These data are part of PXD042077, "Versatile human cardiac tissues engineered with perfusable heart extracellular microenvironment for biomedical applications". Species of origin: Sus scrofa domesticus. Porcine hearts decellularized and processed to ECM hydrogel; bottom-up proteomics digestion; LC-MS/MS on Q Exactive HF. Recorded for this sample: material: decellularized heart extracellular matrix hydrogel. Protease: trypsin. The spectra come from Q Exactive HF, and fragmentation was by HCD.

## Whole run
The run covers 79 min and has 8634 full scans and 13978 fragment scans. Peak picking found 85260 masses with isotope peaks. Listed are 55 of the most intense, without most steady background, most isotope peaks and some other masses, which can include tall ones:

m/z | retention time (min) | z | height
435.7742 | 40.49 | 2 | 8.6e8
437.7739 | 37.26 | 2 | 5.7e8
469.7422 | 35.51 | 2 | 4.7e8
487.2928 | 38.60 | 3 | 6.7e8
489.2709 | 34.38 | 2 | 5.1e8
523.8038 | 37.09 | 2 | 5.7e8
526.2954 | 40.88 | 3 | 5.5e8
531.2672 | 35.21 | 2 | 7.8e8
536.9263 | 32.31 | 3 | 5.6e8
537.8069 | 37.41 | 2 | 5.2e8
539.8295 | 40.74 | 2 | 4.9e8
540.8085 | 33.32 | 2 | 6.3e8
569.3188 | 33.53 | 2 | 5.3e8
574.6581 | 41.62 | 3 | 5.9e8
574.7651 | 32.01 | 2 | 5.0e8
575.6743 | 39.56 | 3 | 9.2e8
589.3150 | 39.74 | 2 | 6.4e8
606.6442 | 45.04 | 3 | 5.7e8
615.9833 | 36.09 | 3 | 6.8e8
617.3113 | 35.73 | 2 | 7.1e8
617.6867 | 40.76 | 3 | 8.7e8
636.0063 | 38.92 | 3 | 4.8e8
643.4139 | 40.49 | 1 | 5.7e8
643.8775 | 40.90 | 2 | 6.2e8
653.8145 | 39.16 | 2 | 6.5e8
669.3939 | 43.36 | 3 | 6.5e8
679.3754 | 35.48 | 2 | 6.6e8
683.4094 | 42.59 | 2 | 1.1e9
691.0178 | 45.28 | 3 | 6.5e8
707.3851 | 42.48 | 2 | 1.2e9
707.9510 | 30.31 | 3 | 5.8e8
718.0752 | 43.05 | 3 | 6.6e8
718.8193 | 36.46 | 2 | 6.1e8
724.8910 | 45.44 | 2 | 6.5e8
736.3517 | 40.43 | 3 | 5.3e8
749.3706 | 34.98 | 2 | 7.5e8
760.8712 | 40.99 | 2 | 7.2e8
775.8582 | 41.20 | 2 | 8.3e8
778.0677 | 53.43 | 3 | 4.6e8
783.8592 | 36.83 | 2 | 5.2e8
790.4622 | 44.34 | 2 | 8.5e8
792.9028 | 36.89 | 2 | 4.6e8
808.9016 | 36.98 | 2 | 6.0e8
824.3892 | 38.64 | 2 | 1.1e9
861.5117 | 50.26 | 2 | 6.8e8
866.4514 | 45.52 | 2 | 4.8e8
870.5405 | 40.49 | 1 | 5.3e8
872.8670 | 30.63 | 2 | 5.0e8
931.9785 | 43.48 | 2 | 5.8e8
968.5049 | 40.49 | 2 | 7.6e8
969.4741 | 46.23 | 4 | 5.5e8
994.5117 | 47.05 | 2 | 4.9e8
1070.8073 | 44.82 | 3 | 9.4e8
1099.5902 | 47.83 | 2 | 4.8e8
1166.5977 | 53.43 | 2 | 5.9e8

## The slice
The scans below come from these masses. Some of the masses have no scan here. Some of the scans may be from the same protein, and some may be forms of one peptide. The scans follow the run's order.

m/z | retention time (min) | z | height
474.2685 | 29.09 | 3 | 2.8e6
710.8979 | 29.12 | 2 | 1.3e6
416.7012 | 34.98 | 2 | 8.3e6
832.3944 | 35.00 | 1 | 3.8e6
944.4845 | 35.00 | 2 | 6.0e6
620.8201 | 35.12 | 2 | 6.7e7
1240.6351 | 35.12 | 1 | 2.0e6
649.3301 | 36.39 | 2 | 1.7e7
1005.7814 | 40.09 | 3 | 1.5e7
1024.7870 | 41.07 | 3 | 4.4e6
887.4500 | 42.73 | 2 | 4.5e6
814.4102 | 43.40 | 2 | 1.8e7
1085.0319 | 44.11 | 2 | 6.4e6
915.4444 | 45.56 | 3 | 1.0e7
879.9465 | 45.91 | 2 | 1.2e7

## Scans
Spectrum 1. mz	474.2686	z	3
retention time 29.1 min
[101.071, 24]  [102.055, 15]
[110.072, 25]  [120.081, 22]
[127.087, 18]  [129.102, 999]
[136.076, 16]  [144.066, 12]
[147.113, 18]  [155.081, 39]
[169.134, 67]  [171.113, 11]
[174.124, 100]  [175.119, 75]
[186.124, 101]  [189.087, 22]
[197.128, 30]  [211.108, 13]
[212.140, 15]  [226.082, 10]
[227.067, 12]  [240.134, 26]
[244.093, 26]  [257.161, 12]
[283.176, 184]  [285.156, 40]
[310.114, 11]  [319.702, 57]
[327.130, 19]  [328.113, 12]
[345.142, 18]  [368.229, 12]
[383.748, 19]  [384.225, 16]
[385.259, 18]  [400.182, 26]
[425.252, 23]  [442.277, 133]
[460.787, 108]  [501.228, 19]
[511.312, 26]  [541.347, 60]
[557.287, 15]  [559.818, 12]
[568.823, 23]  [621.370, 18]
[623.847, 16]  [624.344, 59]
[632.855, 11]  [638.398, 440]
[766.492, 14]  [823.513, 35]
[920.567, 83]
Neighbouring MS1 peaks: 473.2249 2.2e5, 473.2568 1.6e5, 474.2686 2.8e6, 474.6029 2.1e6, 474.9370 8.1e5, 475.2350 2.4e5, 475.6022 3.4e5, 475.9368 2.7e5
Candidate: (cam)-VQDTPGKPVGPIR
Reliability: 0.85
Not ruled out: another sequence or form (0.15)
From: Titin (A0A8D0P1X1)
Assignments:
[101.071, 24] [imm Q]  [102.055, 15] [?]
[110.072, 25] [?]  [120.081, 22] [?]
[127.087, 18] [internal PG-CO]  [129.102, 999] [a(1)]
[136.076, 16] [?]  [144.066, 12] [?]
[147.113, 18] [?]  [155.081, 39] [internal PG]
[169.134, 67] [internal PV-CO]  [171.113, 11] [?]
[174.124, 100] [?]  [175.119, 75] [y(1)]
[186.124, 101] [internal GK]  [189.087, 22] [?]
[197.128, 30] [internal PV]  [211.108, 13] [?]
[212.140, 15] [?]  [226.082, 10] [?]
[227.067, 12] [?]  [240.134, 26] [?]
[244.093, 26] [internal QD]  [257.161, 12] [a(2)]
[283.176, 184] [internal PGK]  [285.156, 40] [b(2)]
[310.114, 11] [?]  [319.702, 57] [y(6) 2+]
[327.130, 19] [internal QDT-H2O]  [328.113, 12] [?]
[345.142, 18] [internal QDT]  [368.229, 12] [y(3)-NH3]
[383.748, 19] [y(7) 2+]  [384.225, 16] [internal TPGK]
[385.259, 18] [y(3)]  [400.182, 26] [b(3)]
[425.252, 23] [y(4)-NH3]  [442.277, 133] [y(4)]
[460.787, 108] [y(9) 2+]  [501.228, 19] [b(4)]
[511.312, 26] [y(10) 2+]  [541.347, 60] [y(5)]
[557.287, 15] [?]  [559.818, 12] [y(11)-H2O 2+]
[568.823, 23] [y(11) 2+]  [621.370, 18] [y(6)-NH3]
[623.847, 16] [b(12) 2+]  [624.344, 59] [y(12)-NH3 2+]
[632.855, 11] [y(12) 2+]  [638.398, 440] [y(6)]
[766.492, 14] [y(7)]  [823.513, 35] [y(8)]
[920.567, 83] [y(9)]

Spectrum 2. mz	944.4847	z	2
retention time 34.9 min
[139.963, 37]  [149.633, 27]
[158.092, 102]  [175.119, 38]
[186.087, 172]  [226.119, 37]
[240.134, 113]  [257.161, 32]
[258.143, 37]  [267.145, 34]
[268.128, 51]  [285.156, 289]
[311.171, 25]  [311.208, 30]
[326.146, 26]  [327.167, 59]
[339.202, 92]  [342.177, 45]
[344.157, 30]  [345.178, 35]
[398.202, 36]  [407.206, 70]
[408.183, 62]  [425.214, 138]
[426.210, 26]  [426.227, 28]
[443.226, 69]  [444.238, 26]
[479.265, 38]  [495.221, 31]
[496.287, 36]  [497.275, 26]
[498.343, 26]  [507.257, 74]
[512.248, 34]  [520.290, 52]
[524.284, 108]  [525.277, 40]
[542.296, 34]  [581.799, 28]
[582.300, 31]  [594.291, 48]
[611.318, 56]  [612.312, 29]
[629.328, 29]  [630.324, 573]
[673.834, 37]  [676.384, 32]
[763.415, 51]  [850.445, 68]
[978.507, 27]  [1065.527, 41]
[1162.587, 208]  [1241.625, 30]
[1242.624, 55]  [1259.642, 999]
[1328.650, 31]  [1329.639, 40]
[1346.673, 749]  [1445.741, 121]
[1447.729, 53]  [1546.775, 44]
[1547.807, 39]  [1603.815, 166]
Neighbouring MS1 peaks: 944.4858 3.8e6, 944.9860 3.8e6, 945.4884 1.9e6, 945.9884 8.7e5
Candidate: NAVGTVSPPSQSSGVIMTR
Reliability: 0.99
From: Titin (A0A8D0P1X1)
Assignments:
[139.963, 37] [?]  [149.633, 27] [?]
[158.092, 102] [a(2)]  [175.119, 38] [y(1)]
[186.087, 172] [b(2)]  [226.119, 37] [?]
[240.134, 113] [internal VGT-H2O]  [257.161, 32] [a(3)]
[258.143, 37] [internal VGT]  [267.145, 34] [b(3)-H2O]
[268.128, 51] [b(3)-NH3]  [285.156, 289] [b(3)]
[311.171, 25] [?]  [311.208, 30] [?]
[326.146, 26] [?]  [327.167, 59] [?]
[339.202, 92] [?]  [342.177, 45] [b(4)]
[344.157, 30] [?]  [345.178, 35] [internal GTVS]
[398.202, 36] [?]  [407.206, 70] [y(3)]
[408.183, 62] [?]  [425.214, 138] [b(5)-H2O]
[426.210, 26] [?]  [426.227, 28] [?]
[443.226, 69] [b(5)]  [444.238, 26] [?]
[479.265, 38] [?]  [495.221, 31] [?]
[496.287, 36] [?]  [497.275, 26] [?]
[498.343, 26] [?]  [507.257, 74] [?]
[512.248, 34] [?]  [520.290, 52] [y(4)]
[524.284, 108] [b(6)-H2O]  [525.277, 40] [?]
[542.296, 34] [b(6)]  [581.799, 28] [y(11) 2+]
[582.300, 31] [y(11) 2+ iso1]  [594.291, 48] [?]
[611.318, 56] [b(7)-H2O]  [612.312, 29] [?]
[629.328, 29] [b(7)]  [630.324, 573] [y(12) 2+]
[673.834, 37] [y(13) 2+]  [676.384, 32] [y(6)]
[763.415, 51] [y(7)]  [850.445, 68] [y(8)]
[978.507, 27] [y(9)]  [1065.527, 41] [y(10)]
[1162.587, 208] [y(11)]  [1241.625, 30] [y(12)-H2O]
[1242.624, 55] [y(12)-NH3]  [1259.642, 999] [y(12)]
[1328.650, 31] [y(13)-H2O]  [1329.639, 40] [y(13)-NH3]
[1346.673, 749] [y(13)]  [1445.741, 121] [y(14)]
[1447.729, 53] [?]  [1546.775, 44] [y(15)]
[1547.807, 39] [?]  [1603.815, 166] [y(16)]

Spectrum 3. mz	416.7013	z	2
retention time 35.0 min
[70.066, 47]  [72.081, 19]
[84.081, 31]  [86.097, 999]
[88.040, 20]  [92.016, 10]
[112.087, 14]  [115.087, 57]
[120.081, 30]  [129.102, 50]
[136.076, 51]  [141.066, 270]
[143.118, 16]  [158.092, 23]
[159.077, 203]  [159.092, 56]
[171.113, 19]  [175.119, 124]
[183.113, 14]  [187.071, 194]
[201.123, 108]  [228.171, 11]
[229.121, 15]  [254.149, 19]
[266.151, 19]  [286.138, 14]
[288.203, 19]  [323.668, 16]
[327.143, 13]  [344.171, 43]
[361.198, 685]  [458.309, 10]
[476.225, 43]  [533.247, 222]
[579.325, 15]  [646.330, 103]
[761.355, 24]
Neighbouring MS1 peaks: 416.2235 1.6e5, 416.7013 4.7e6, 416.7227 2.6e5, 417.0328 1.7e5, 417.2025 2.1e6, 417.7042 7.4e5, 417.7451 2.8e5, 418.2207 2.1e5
Candidate: ADLGDWR
Reliability: 0.99
From: Titin (A0A8D0P1X1)
Assignments:
[70.066, 47] [?]  [72.081, 19] [?]
[84.081, 31] [?]  [86.097, 999] [imm L/I]
[88.040, 20] [imm D]  [92.016, 10] [?]
[112.087, 14] [imm R-NH3]  [115.087, 57] [?]
[120.081, 30] [?]  [129.102, 50] [?]
[136.076, 51] [?]  [141.066, 270] [?]
[143.118, 16] [internal LG-CO]  [158.092, 23] [y(1)-NH3]
[159.077, 203] [a(2)]  [159.092, 56] [imm W]
[171.113, 19] [internal LG]  [175.119, 124] [y(1)]
[183.113, 14] [?]  [187.071, 194] [b(2)]
[201.123, 108] [?]  [228.171, 11] [?]
[229.121, 15] [?]  [254.149, 19] [?]
[266.151, 19] [?]  [286.138, 14] [internal DLG]
[288.203, 19] [?]  [323.668, 16] [y(5) 2+]
[327.143, 13] [?]  [344.171, 43] [y(2)-NH3]
[361.198, 685] [y(2)]  [458.309, 10] [?]
[476.225, 43] [y(3)]  [533.247, 222] [y(4)]
[579.325, 15] [?]  [646.330, 103] [y(5)]
[761.355, 24] [y(6)]

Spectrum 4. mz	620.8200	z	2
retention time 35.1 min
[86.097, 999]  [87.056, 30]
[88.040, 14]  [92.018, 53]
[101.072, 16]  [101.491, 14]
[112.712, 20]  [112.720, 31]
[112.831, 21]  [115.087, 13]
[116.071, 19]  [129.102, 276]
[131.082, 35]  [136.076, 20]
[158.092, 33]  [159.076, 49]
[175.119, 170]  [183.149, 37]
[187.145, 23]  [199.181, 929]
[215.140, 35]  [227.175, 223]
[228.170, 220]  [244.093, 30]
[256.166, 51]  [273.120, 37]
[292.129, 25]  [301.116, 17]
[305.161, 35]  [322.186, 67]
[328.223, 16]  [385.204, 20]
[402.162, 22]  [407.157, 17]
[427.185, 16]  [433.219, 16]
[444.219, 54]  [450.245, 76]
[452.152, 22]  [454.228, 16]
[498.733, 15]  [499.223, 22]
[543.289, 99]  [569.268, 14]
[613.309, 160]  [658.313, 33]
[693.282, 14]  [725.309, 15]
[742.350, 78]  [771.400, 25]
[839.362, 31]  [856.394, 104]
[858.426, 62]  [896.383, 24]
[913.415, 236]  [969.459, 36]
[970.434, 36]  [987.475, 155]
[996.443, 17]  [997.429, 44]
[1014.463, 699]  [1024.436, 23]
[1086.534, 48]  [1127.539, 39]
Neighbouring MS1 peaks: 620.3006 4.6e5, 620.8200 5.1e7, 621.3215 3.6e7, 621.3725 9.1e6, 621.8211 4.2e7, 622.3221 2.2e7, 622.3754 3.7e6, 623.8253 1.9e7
Candidate: LITGNEYQFR
Reliability: 0.99
From: Titin (A0A8D0P1X1)
Assignments:
[86.097, 999] [imm L/I]  [87.056, 30] [imm N]
[88.040, 14] [?]  [92.018, 53] [?]
[101.072, 16] [imm Q]  [101.491, 14] [?]
[112.712, 20] [?]  [112.720, 31] [?]
[112.831, 21] [?]  [115.087, 13] [?]
[116.071, 19] [?]  [129.102, 276] [?]
[131.082, 35] [internal TG-CO]  [136.076, 20] [imm Y]
[158.092, 33] [y(1)-NH3]  [159.076, 49] [internal TG]
[175.119, 170] [y(1)]  [183.149, 37] [?]
[187.145, 23] [internal IT-CO]  [199.181, 929] [a(2)]
[215.140, 35] [internal IT]  [227.175, 223] [b(2)]
[228.170, 220] [?]  [244.093, 30] [internal NE]
[256.166, 51] [?]  [273.120, 37] [internal TGN]
[292.129, 25] [internal YQ]  [301.116, 17] [internal GNE]
[305.161, 35] [y(2)-NH3]  [322.186, 67] [y(2)]
[328.223, 16] [b(3)]  [385.204, 20] [?]
[402.162, 22] [internal TGNE]  [407.157, 17] [internal NEY]
[427.185, 16] [?]  [433.219, 16] [y(3)-NH3]
[444.219, 54] [?]  [450.245, 76] [y(3)]
[452.152, 22] [?]  [454.228, 16] [?]
[498.733, 15] [y(8)-H2O 2+]  [499.223, 22] [y(8)-NH3 2+]
[543.289, 99] [?]  [569.268, 14] [?]
[613.309, 160] [y(4)]  [658.313, 33] [?]
[693.282, 14] [?]  [725.309, 15] [?]
[742.350, 78] [y(5)]  [771.400, 25] [?]
[839.362, 31] [y(6)-NH3]  [856.394, 104] [y(6)]
[858.426, 62] [?]  [896.383, 24] [y(7)-NH3]
[913.415, 236] [y(7)]  [969.459, 36] [?]
[970.434, 36] [?]  [987.475, 155] [?]
[996.443, 17] [y(8)-H2O]  [997.429, 44] [y(8)-NH3]
[1014.463, 699] [y(8)]  [1024.436, 23] [?]
[1086.534, 48] [?]  [1127.539, 39] [y(9)]

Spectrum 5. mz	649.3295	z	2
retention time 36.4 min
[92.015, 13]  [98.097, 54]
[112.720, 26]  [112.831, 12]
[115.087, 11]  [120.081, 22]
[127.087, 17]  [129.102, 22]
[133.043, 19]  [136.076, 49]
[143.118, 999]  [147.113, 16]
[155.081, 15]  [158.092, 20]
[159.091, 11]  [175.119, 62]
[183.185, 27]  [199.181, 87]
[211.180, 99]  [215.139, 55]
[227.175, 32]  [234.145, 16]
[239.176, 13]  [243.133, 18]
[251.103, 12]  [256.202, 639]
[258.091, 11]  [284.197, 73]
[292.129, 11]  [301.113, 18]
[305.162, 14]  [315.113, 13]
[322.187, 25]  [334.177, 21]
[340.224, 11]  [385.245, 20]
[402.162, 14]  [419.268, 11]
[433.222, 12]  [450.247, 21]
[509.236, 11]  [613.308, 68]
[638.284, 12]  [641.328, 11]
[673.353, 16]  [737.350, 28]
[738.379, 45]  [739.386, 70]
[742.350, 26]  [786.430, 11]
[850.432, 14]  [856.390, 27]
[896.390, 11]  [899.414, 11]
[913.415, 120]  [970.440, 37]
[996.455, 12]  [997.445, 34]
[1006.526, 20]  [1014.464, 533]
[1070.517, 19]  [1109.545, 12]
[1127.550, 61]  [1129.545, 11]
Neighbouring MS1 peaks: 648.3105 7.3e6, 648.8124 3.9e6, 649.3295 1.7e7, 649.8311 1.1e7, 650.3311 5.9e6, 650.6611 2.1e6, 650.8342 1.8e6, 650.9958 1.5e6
Relative to scan 4, this peptide measures about 57.02 Da heavier. The peaks in common include that scan's y(2), y(3), y(4), y(5), y(6), y(7), y(8) and y(9). Shifted by that mass: scan 4's b(2) to 284.197, b(3) to 385.245.
Candidate: (cam)-LITGNEYQFR
Reliability: 0.85
Not ruled out: another sequence or form (0.15)
From: Titin (A0A8D0P1X1)
Assignments:
[92.015, 13] [?]  [98.097, 54] [?]
[112.720, 26] [?]  [112.831, 12] [?]
[115.087, 11] [?]  [120.081, 22] [imm F]
[127.087, 17] [?]  [129.102, 22] [?]
[133.043, 19] [?]  [136.076, 49] [imm Y]
[143.118, 999] [a(1)]  [147.113, 16] [?]
[155.081, 15] [?]  [158.092, 20] [y(1)-NH3]
[159.091, 11] [?]  [175.119, 62] [y(1)]
[183.185, 27] [?]  [199.181, 87] [?]
[211.180, 99] [?]  [215.139, 55] [internal IT]
[227.175, 32] [?]  [234.145, 16] [?]
[239.176, 13] [?]  [243.133, 18] [?]
[251.103, 12] [?]  [256.202, 639] [a(2)]
[258.091, 11] [?]  [284.197, 73] [b(2)]
[292.129, 11] [internal YQ]  [301.113, 18] [internal GNE]
[305.162, 14] [y(2)-NH3]  [315.113, 13] [?]
[322.187, 25] [y(2)]  [334.177, 21] [?]
[340.224, 11] [?]  [385.245, 20] [b(3)]
[402.162, 14] [internal TGNE]  [419.268, 11] [?]
[433.222, 12] [y(3)-NH3]  [450.247, 21] [y(3)]
[509.236, 11] [?]  [613.308, 68] [y(4)]
[638.284, 12] [?]  [641.328, 11] [?]
[673.353, 16] [?]  [737.350, 28] [?]
[738.379, 45] [?]  [739.386, 70] [?]
[742.350, 26] [y(5)]  [786.430, 11] [?]
[850.432, 14] [?]  [856.390, 27] [y(6)]
[896.390, 11] [y(7)-NH3]  [899.414, 11] [?]
[913.415, 120] [y(7)]  [970.440, 37] [?]
[996.455, 12] [y(8)-H2O]  [997.445, 34] [y(8)-NH3]
[1006.526, 20] [?]  [1014.464, 533] [y(8)]
[1070.517, 19] [?]  [1109.545, 12] [y(9)-H2O]
[1127.550, 61] [y(9)]  [1129.545, 11] [?]

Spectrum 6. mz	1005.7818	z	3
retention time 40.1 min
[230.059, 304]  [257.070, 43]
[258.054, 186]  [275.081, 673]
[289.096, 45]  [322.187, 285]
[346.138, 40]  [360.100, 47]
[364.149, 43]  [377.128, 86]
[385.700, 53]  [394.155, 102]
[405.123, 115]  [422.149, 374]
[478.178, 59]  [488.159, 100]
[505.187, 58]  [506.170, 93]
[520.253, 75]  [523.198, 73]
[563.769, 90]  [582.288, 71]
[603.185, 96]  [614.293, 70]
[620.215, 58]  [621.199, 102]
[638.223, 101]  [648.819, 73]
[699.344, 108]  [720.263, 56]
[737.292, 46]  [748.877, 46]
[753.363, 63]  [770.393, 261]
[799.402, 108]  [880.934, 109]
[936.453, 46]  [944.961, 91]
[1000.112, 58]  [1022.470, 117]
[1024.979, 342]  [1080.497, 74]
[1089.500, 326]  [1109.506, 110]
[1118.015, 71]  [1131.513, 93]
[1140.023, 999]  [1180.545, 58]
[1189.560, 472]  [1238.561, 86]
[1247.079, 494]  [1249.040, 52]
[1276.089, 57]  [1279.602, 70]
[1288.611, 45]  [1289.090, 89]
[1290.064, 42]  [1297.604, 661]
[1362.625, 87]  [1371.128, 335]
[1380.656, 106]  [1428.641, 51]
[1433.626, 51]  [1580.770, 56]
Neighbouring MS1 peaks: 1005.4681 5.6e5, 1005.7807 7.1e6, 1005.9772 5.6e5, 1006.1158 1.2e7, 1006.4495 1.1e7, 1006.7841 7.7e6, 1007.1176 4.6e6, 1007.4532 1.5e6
Candidate: C(cam)NFTDVTEC(cam)QYTVTGLSPGDRYEFR
Reliability: 0.99
From: Titin (A0A8D0P1X1)
Assignments:
[230.059, 304] [?]  [257.070, 43] [b(2)-H2O]
[258.054, 186] [b(2)-NH3]  [275.081, 673] [b(2)]
[289.096, 45] [internal C(cam)Q]  [322.187, 285] [y(2)]
[346.138, 40] [internal FTD-H2O]  [360.100, 47] [?]
[364.149, 43] [internal FTD]  [377.128, 86] [?]
[385.700, 53] [y(5) 2+]  [394.155, 102] [a(3)]
[405.123, 115] [b(3)-NH3]  [422.149, 374] [b(3)]
[478.178, 59] [?]  [488.159, 100] [?]
[505.187, 58] [b(4)-H2O]  [506.170, 93] [b(4)-NH3]
[520.253, 75] [y(8) 2+]  [523.198, 73] [b(4)]
[563.769, 90] [y(9) 2+]  [582.288, 71] [?]
[603.185, 96] [?]  [614.293, 70] [y(4)]
[620.215, 58] [b(5)-H2O]  [621.199, 102] [b(5)-NH3]
[638.223, 101] [b(5)]  [648.819, 73] [y(11) 2+]
[699.344, 108] [y(12) 2+]  [720.263, 56] [b(6)-NH3]
[737.292, 46] [b(6)]  [748.877, 46] [y(13) 2+]
[753.363, 63] [y(5)-NH3]  [770.393, 261] [y(5)]
[799.402, 108] [y(14) 2+]  [880.934, 109] [y(15) 2+]
[936.453, 46] [y(16)-NH3 2+]  [944.961, 91] [y(16) 2+]
[1000.112, 58] [parent-NH3 3+]  [1022.470, 117] [y(8)-NH3]
[1024.979, 342] [y(17) 2+]  [1080.497, 74] [y(18)-H2O 2+]
[1089.500, 326] [y(18) 2+]  [1109.506, 110] [y(9)-NH3]
[1118.015, 71] [?]  [1131.513, 93] [y(19)-NH3 2+]
[1140.023, 999] [y(19) 2+]  [1180.545, 58] [y(20)-H2O 2+]
[1189.560, 472] [y(20) 2+]  [1238.561, 86] [y(21)-NH3 2+]
[1247.079, 494] [y(21) 2+]  [1249.040, 52] [?]
[1276.089, 57] [?]  [1279.602, 70] [y(11)-NH3]
[1288.611, 45] [?]  [1289.090, 89] [y(22)-NH3 2+]
[1290.064, 42] [?]  [1297.604, 661] [y(22) 2+]
[1362.625, 87] [y(23)-NH3 2+]  [1371.128, 335] [y(23) 2+]
[1380.656, 106] [y(12)-NH3]  [1428.641, 51] [?]
[1433.626, 51] [?]  [1580.770, 56] [y(14)-NH3]

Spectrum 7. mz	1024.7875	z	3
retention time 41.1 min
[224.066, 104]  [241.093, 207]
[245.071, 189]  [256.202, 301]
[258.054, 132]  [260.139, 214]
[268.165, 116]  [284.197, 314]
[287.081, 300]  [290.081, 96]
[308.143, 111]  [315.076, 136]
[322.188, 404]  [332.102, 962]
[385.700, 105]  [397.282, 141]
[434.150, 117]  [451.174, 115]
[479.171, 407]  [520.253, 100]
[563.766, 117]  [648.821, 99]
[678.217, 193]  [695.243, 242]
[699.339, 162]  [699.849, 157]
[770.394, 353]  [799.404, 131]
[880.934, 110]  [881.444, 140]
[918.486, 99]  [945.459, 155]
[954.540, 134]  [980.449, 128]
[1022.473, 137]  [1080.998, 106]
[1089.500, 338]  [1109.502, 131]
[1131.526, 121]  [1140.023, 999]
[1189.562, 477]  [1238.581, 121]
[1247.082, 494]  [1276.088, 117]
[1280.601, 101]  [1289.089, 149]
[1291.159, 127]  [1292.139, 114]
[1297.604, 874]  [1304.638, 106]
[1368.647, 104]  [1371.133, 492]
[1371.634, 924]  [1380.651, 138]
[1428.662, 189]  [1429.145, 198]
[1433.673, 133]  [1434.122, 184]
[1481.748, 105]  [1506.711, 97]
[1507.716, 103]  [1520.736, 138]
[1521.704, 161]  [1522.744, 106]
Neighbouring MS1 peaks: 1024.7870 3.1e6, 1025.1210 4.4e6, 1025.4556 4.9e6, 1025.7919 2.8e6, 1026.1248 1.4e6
Against scan 6, this peptide measures about 57.02 Da heavier. Recurring here: scan 6's y(14) 2+, y(15) 2+, y(18) 2+, y(19) 2+, y(20) 2+, y(21) 2+, y(22) 2+ and y(23) 2+. Shifted by that mass: scan 6's b(2) to 332.102, b(3) to 479.171, b(5) to 695.243.
Candidate: (cam)-C(cam)NFTDVTEC(cam)QYTVTGLSPGDRYEFR
Reliability: 0.60
Not ruled out: another sequence or form (0.40)
From: Titin (A0A8D0P1X1), if the peptide is right
Assignments:
[224.066, 104] [?]  [241.093, 207] [?]
[245.071, 189] [?]  [256.202, 301] [?]
[258.054, 132] [?]  [260.139, 214] [?]
[268.165, 116] [?]  [284.197, 314] [?]
[287.081, 300] [?]  [290.081, 96] [internal EC(cam)]
[308.143, 111] [?]  [315.076, 136] [b(2)-NH3]
[322.188, 404] [y(2)]  [332.102, 962] [b(2)]
[385.700, 105] [y(5) 2+]  [397.282, 141] [?]
[434.150, 117] [?]  [451.174, 115] [a(3)]
[479.171, 407] [b(3)]  [520.253, 100] [y(8) 2+]
[563.766, 117] [y(9) 2+]  [648.821, 99] [y(11) 2+]
[678.217, 193] [b(5)-NH3]  [695.243, 242] [b(5)]
[699.339, 162] [y(12) 2+]  [699.849, 157] [?]
[770.394, 353] [y(5)]  [799.404, 131] [y(14) 2+]
[880.934, 110] [y(15) 2+]  [881.444, 140] [?]
[918.486, 99] [?]  [945.459, 155] [?]
[954.540, 134] [?]  [980.449, 128] [?]
[1022.473, 137] [y(8)-NH3]  [1080.998, 106] [y(18)-NH3 2+]
[1089.500, 338] [y(18) 2+]  [1109.502, 131] [y(9)-NH3]
[1131.526, 121] [?]  [1140.023, 999] [y(19) 2+]
[1189.562, 477] [y(20) 2+]  [1238.581, 121] [?]
[1247.082, 494] [y(21) 2+]  [1276.088, 117] [?]
[1280.601, 101] [?]  [1289.089, 149] [y(22)-NH3 2+]
[1291.159, 127] [?]  [1292.139, 114] [?]
[1297.604, 874] [y(22) 2+]  [1304.638, 106] [?]
[1368.647, 104] [?]  [1371.133, 492] [y(23) 2+]
[1371.634, 924] [y(23) 2+ iso1]  [1380.651, 138] [y(12)-NH3]
[1428.662, 189] [?]  [1429.145, 198] [?]
[1433.673, 133] [?]  [1434.122, 184] [?]
[1481.748, 105] [?]  [1506.711, 97] [?]
[1507.716, 103] [?]  [1520.736, 138] [?]
[1521.704, 161] [?]  [1522.744, 106] [?]

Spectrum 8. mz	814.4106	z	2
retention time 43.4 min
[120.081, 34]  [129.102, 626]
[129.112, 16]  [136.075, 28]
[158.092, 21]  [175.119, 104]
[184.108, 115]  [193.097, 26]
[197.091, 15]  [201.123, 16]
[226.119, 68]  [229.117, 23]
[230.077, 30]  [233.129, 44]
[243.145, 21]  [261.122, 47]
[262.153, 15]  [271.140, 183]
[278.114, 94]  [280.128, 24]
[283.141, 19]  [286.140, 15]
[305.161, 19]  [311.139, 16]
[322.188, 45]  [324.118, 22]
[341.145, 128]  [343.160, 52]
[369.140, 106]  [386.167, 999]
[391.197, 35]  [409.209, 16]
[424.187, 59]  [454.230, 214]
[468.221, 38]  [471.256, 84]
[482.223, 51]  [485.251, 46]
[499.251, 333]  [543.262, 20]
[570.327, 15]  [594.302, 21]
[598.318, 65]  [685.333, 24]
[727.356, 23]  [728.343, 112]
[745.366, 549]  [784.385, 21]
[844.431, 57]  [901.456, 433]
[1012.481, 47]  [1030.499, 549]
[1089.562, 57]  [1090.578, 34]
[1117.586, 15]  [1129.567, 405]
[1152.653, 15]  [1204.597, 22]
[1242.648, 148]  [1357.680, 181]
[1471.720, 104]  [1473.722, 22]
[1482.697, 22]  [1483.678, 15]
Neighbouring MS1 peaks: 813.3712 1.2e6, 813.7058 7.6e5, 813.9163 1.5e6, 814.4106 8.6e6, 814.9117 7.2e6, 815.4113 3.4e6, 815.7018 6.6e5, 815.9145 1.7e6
Candidate: (cam)-VNDLVEGVPYYFR
Reliability: 0.85
Not ruled out: another sequence or form (0.15)
From: Titin (A0A8D0P1X1)
Assignments:
[120.081, 34] [imm F]  [129.102, 626] [a(1)]
[129.112, 16] [?]  [136.075, 28] [imm Y]
[158.092, 21] [y(1)-NH3]  [175.119, 104] [y(1)]
[184.108, 115] [?]  [193.097, 26] [?]
[197.091, 15] [?]  [201.123, 16] [internal DL-CO]
[226.119, 68] [?]  [229.117, 23] [internal DL]
[230.077, 30] [internal ND]  [233.129, 44] [internal PY-CO]
[243.145, 21] [a(2)]  [261.122, 47] [internal PY]
[262.153, 15] [?]  [271.140, 183] [b(2)]
[278.114, 94] [?]  [280.128, 24] [?]
[283.141, 19] [?]  [286.140, 15] [internal VEG]
[305.161, 19] [y(2)-NH3]  [311.139, 16] [internal YF]
[322.188, 45] [y(2)]  [324.118, 22] [?]
[341.145, 128] [?]  [343.160, 52] [internal NDL]
[369.140, 106] [b(3)-NH3]  [386.167, 999] [b(3)]
[391.197, 35] [?]  [409.209, 16] [?]
[424.187, 59] [internal PYY]  [454.230, 214] [?]
[468.221, 38] [y(3)-NH3]  [471.256, 84] [a(4)]
[482.223, 51] [b(4)-NH3]  [485.251, 46] [y(3)]
[499.251, 333] [b(4)]  [543.262, 20] [?]
[570.327, 15] [a(5)]  [594.302, 21] [?]
[598.318, 65] [b(5)]  [685.333, 24] [?]
[727.356, 23] [b(6)]  [728.343, 112] [y(5)-NH3]
[745.366, 549] [y(5)]  [784.385, 21] [b(7)]
[844.431, 57] [y(6)]  [901.456, 433] [y(7)]
[1012.481, 47] [y(8)-H2O]  [1030.499, 549] [y(8)]
[1089.562, 57] [?]  [1090.578, 34] [?]
[1117.586, 15] [?]  [1129.567, 405] [y(9)]
[1152.653, 15] [?]  [1204.597, 22] [?]
[1242.648, 148] [y(10)]  [1357.680, 181] [y(11)]
[1471.720, 104] [y(12)]  [1473.722, 22] [?]
[1482.697, 22] [?]  [1483.678, 15] [?]

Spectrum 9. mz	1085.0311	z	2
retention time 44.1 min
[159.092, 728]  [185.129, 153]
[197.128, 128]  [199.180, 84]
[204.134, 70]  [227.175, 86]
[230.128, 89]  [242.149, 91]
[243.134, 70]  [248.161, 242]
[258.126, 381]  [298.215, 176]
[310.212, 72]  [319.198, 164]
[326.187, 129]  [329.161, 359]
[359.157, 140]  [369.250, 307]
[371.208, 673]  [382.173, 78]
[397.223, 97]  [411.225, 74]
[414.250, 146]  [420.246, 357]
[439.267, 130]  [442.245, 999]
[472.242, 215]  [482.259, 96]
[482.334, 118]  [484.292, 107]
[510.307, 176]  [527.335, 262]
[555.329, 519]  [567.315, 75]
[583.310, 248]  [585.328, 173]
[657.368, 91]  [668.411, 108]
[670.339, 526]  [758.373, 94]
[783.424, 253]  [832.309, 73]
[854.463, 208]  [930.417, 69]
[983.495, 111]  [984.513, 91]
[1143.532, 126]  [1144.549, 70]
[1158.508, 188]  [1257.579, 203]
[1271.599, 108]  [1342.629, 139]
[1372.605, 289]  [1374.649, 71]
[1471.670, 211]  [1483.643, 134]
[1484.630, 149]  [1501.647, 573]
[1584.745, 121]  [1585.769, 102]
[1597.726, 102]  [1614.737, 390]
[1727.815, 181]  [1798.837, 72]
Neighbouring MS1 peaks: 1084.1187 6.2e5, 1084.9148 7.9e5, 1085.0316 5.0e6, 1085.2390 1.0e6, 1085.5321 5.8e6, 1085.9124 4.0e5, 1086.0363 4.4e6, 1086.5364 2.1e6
Candidate: LAWALIEDNC(cam)EALSYTATK
Reliability: 0.99
From: Titin (A0A8D0P1X1)
Assignments:
[159.092, 728] [imm W]  [185.129, 153] [b(2)]
[197.128, 128] [?]  [199.180, 84] [internal LI-CO]
[204.134, 70] [?]  [227.175, 86] [internal LI]
[230.128, 89] [internal AW-CO]  [242.149, 91] [?]
[243.134, 70] [internal IE]  [248.161, 242] [y(2)]
[258.126, 381] [internal AW]  [298.215, 176] [internal ALI]
[310.212, 72] [?]  [319.198, 164] [y(3)]
[326.187, 129] [?]  [329.161, 359] [internal AWA]
[359.157, 140] [?]  [369.250, 307] [?]
[371.208, 673] [b(3)]  [382.173, 78] [?]
[397.223, 97] [?]  [411.225, 74] [?]
[414.250, 146] [a(4)]  [420.246, 357] [y(4)]
[439.267, 130] [?]  [442.245, 999] [b(4)]
[472.242, 215] [?]  [482.259, 96] [?]
[482.334, 118] [?]  [484.292, 107] [internal WALI]
[510.307, 176] [?]  [527.335, 262] [a(5)]
[555.329, 519] [b(5)]  [567.315, 75] [?]
[583.310, 248] [y(5)]  [585.328, 173] [?]
[657.368, 91] [?]  [668.411, 108] [b(6)]
[670.339, 526] [y(6)]  [758.373, 94] [?]
[783.424, 253] [y(7)]  [832.309, 73] [?]
[854.463, 208] [y(8)]  [930.417, 69] [?]
[983.495, 111] [?]  [984.513, 91] [?]
[1143.532, 126] [y(10)]  [1144.549, 70] [?]
[1158.508, 188] [?]  [1257.579, 203] [y(11)]
[1271.599, 108] [?]  [1342.629, 139] [?]
[1372.605, 289] [y(12)]  [1374.649, 71] [?]
[1471.670, 211] [?]  [1483.643, 134] [y(13)-H2O]
[1484.630, 149] [y(13)-NH3]  [1501.647, 573] [y(13)]
[1584.745, 121] [?]  [1585.769, 102] [?]
[1597.726, 102] [?]  [1614.737, 390] [y(14)]
[1727.815, 181] [y(15)]  [1798.837, 72] [?]

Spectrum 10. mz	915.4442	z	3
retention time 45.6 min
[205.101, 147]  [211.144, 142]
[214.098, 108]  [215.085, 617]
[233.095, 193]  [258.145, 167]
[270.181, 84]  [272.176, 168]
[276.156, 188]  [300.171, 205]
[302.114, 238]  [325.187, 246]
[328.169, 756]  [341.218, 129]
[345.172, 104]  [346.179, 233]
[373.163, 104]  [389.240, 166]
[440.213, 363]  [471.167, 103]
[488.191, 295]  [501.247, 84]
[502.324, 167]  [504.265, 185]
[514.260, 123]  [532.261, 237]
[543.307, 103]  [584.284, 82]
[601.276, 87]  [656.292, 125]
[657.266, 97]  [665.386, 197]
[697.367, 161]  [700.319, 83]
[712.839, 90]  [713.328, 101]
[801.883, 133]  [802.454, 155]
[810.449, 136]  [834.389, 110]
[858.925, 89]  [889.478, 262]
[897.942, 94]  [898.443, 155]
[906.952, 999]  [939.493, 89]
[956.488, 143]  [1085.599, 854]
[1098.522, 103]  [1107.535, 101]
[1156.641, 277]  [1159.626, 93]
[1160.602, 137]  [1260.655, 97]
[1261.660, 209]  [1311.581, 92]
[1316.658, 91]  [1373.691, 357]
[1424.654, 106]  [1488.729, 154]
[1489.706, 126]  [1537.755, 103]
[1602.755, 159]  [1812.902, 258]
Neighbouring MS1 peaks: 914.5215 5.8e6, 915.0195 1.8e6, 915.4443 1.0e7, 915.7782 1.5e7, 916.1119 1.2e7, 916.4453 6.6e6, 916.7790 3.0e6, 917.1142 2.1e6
Candidate: MTLWWDVPLNDGC(cam)APVSHYLIEK
Reliability: 0.99
From: Titin (A0A8D0P1X1)
Assignments:
[205.101, 147] [a(2)]  [211.144, 142] [internal PL]
[214.098, 108] [?]  [215.085, 617] [b(2)-H2O]
[233.095, 193] [b(2)]  [258.145, 167] [y(2)-H2O]
[270.181, 84] [?]  [272.176, 168] [internal LW-CO]
[276.156, 188] [y(2)]  [300.171, 205] [internal LW]
[302.114, 238] [internal WD]  [325.187, 246] [internal PLN]
[328.169, 756] [b(3)-H2O]  [341.218, 129] [?]
[345.172, 104] [internal WW-CO]  [346.179, 233] [b(3)]
[373.163, 104] [internal WW]  [389.240, 166] [y(3)]
[440.213, 363] [internal PLND]  [471.167, 103] [?]
[488.191, 295] [internal WWD]  [501.247, 84] [internal SHYL]
[502.324, 167] [y(4)]  [504.265, 185] [a(4)]
[514.260, 123] [?]  [532.261, 237] [b(4)]
[543.307, 103] [y(9) 2+]  [584.284, 82] [internal PVSHY]
[601.276, 87] [internal LWWD]  [656.292, 125] [?]
[657.266, 97] [internal PLNDGC(cam)]  [665.386, 197] [y(5)]
[697.367, 161] [internal PVSHYL]  [700.319, 83] [b(5)-H2O]
[712.839, 90] [?]  [713.328, 101] [?]
[801.883, 133] [y(14) 2+]  [802.454, 155] [y(6)]
[810.449, 136] [?]  [834.389, 110] [?]
[858.925, 89] [?]  [889.478, 262] [y(7)]
[897.942, 94] [y(16)-H2O 2+]  [898.443, 155] [y(16)-NH3 2+]
[906.952, 999] [y(16) 2+]  [939.493, 89] [?]
[956.488, 143] [y(17) 2+]  [1085.599, 854] [y(9)]
[1098.522, 103] [y(19)-NH3 2+]  [1107.535, 101] [?]
[1156.641, 277] [y(10)]  [1159.626, 93] [?]
[1160.602, 137] [?]  [1260.655, 97] [?]
[1261.660, 209] [?]  [1311.581, 92] [?]
[1316.658, 91] [y(11)]  [1373.691, 357] [y(12)]
[1424.654, 106] [?]  [1488.729, 154] [y(13)]
[1489.706, 126] [?]  [1537.755, 103] [?]
[1602.755, 159] [y(14)]  [1812.902, 258] [y(16)]

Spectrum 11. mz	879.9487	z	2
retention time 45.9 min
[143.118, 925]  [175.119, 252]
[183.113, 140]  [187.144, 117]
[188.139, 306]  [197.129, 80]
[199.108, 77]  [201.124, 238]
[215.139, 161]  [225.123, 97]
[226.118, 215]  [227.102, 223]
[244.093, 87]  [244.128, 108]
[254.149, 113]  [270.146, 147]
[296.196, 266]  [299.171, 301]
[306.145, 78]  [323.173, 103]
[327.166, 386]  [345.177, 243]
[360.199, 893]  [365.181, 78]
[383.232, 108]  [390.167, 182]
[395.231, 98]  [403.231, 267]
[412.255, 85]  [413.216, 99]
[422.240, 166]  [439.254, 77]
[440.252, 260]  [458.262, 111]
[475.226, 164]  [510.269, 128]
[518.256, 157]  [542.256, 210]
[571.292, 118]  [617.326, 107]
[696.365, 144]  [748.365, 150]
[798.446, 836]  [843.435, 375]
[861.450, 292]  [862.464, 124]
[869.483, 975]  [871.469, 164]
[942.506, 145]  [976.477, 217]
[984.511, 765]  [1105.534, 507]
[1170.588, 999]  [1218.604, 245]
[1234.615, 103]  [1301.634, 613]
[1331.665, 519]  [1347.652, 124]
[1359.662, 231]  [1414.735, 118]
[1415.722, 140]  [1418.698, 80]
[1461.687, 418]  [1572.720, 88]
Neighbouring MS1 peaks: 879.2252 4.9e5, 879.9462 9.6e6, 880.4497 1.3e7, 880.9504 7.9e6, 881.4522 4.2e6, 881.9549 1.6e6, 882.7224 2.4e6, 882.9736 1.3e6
Candidate: GSVTLMWDAPLLDGGAR
Reliability: 0.99
From: Titin (A0A8D0P1X1)
Assignments:
[143.118, 925] [?]  [175.119, 252] [y(1)]
[183.113, 140] [internal VT-H2O]  [187.144, 117] [internal TL-CO]
[188.139, 306] [?]  [197.129, 80] [internal TL-H2O]
[199.108, 77] [?]  [201.124, 238] [internal VT]
[215.139, 161] [internal TL]  [225.123, 97] [?]
[226.118, 215] [b(3)-H2O]  [227.102, 223] [?]
[244.093, 87] [?]  [244.128, 108] [b(3)]
[254.149, 113] [?]  [270.146, 147] [?]
[296.196, 266] [?]  [299.171, 301] [?]
[306.145, 78] [?]  [323.173, 103] [?]
[327.166, 386] [b(4)-H2O]  [345.177, 243] [b(4)]
[360.199, 893] [y(4)]  [365.181, 78] [?]
[383.232, 108] [?]  [390.167, 182] [?]
[395.231, 98] [?]  [403.231, 267] [?]
[412.255, 85] [?]  [413.216, 99] [?]
[422.240, 166] [?]  [439.254, 77] [internal PLLD]
[440.252, 260] [b(5)-H2O]  [458.262, 111] [b(5)]
[475.226, 164] [y(5)]  [510.269, 128] [?]
[518.256, 157] [?]  [542.256, 210] [?]
[571.292, 118] [b(6)-H2O]  [617.326, 107] [?]
[696.365, 144] [?]  [748.365, 150] [?]
[798.446, 836] [y(8)]  [843.435, 375] [?]
[861.450, 292] [?]  [862.464, 124] [?]
[869.483, 975] [y(9)]  [871.469, 164] [?]
[942.506, 145] [?]  [976.477, 217] [?]
[984.511, 765] [y(10)]  [1105.534, 507] [?]
[1170.588, 999] [y(11)]  [1218.604, 245] [?]
[1234.615, 103] [?]  [1301.634, 613] [y(12)]
[1331.665, 519] [?]  [1347.652, 124] [?]
[1359.662, 231] [?]  [1414.735, 118] [?]
[1415.722, 140] [?]  [1418.698, 80] [?]
[1461.687, 418] [?]  [1572.720, 88] [?]

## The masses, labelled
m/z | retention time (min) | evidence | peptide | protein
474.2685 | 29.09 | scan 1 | (cam)-VQDTPGKPVGPIR | Titin (A0A8D0P1X1)
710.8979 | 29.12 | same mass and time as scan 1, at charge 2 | (cam)-VQDTPGKPVGPIR | Titin (A0A8D0P1X1)
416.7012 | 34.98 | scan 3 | ADLGDWR | Titin (A0A8D0P1X1)
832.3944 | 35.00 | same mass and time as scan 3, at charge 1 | ADLGDWR | Titin (A0A8D0P1X1)
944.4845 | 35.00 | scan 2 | NAVGTVSPPSQSSGVIMTR | Titin (A0A8D0P1X1)
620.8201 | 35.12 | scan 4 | LITGNEYQFR | Titin (A0A8D0P1X1)
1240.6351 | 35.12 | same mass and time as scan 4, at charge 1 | LITGNEYQFR | Titin (A0A8D0P1X1)
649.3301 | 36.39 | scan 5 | (cam)-LITGNEYQFR | Titin (A0A8D0P1X1)
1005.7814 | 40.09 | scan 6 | C(cam)NFTDVTEC(cam)QYTVTGLSPGDRYEFR | Titin (A0A8D0P1X1)
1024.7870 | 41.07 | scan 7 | (cam)-C(cam)NFTDVTEC(cam)QYTVTGLSPGDRYEFR (uncertain) | Titin (A0A8D0P1X1), if the peptide is right
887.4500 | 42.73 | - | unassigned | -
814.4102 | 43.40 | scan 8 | (cam)-VNDLVEGVPYYFR | Titin (A0A8D0P1X1)
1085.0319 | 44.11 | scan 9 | LAWALIEDNC(cam)EALSYTATK | Titin (A0A8D0P1X1)
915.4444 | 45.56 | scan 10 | MTLWWDVPLNDGC(cam)APVSHYLIEK | Titin (A0A8D0P1X1)
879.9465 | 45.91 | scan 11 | GSVTLMWDAPLLDGGAR | Titin (A0A8D0P1X1)

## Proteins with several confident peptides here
- Scans 1, 2, 3, 4, 5, 6, 8, 9, 10 and 11: 9 peptides of Titin (A0A8D0P1X1). These scans cover residues 21511-21535, 21540-21558, 21656-21668, 21677-21699, 21705-21733, 21903-21909, 22071-22087 and 22117-22129 of its 27034 residues. Scan 7 may belong here too.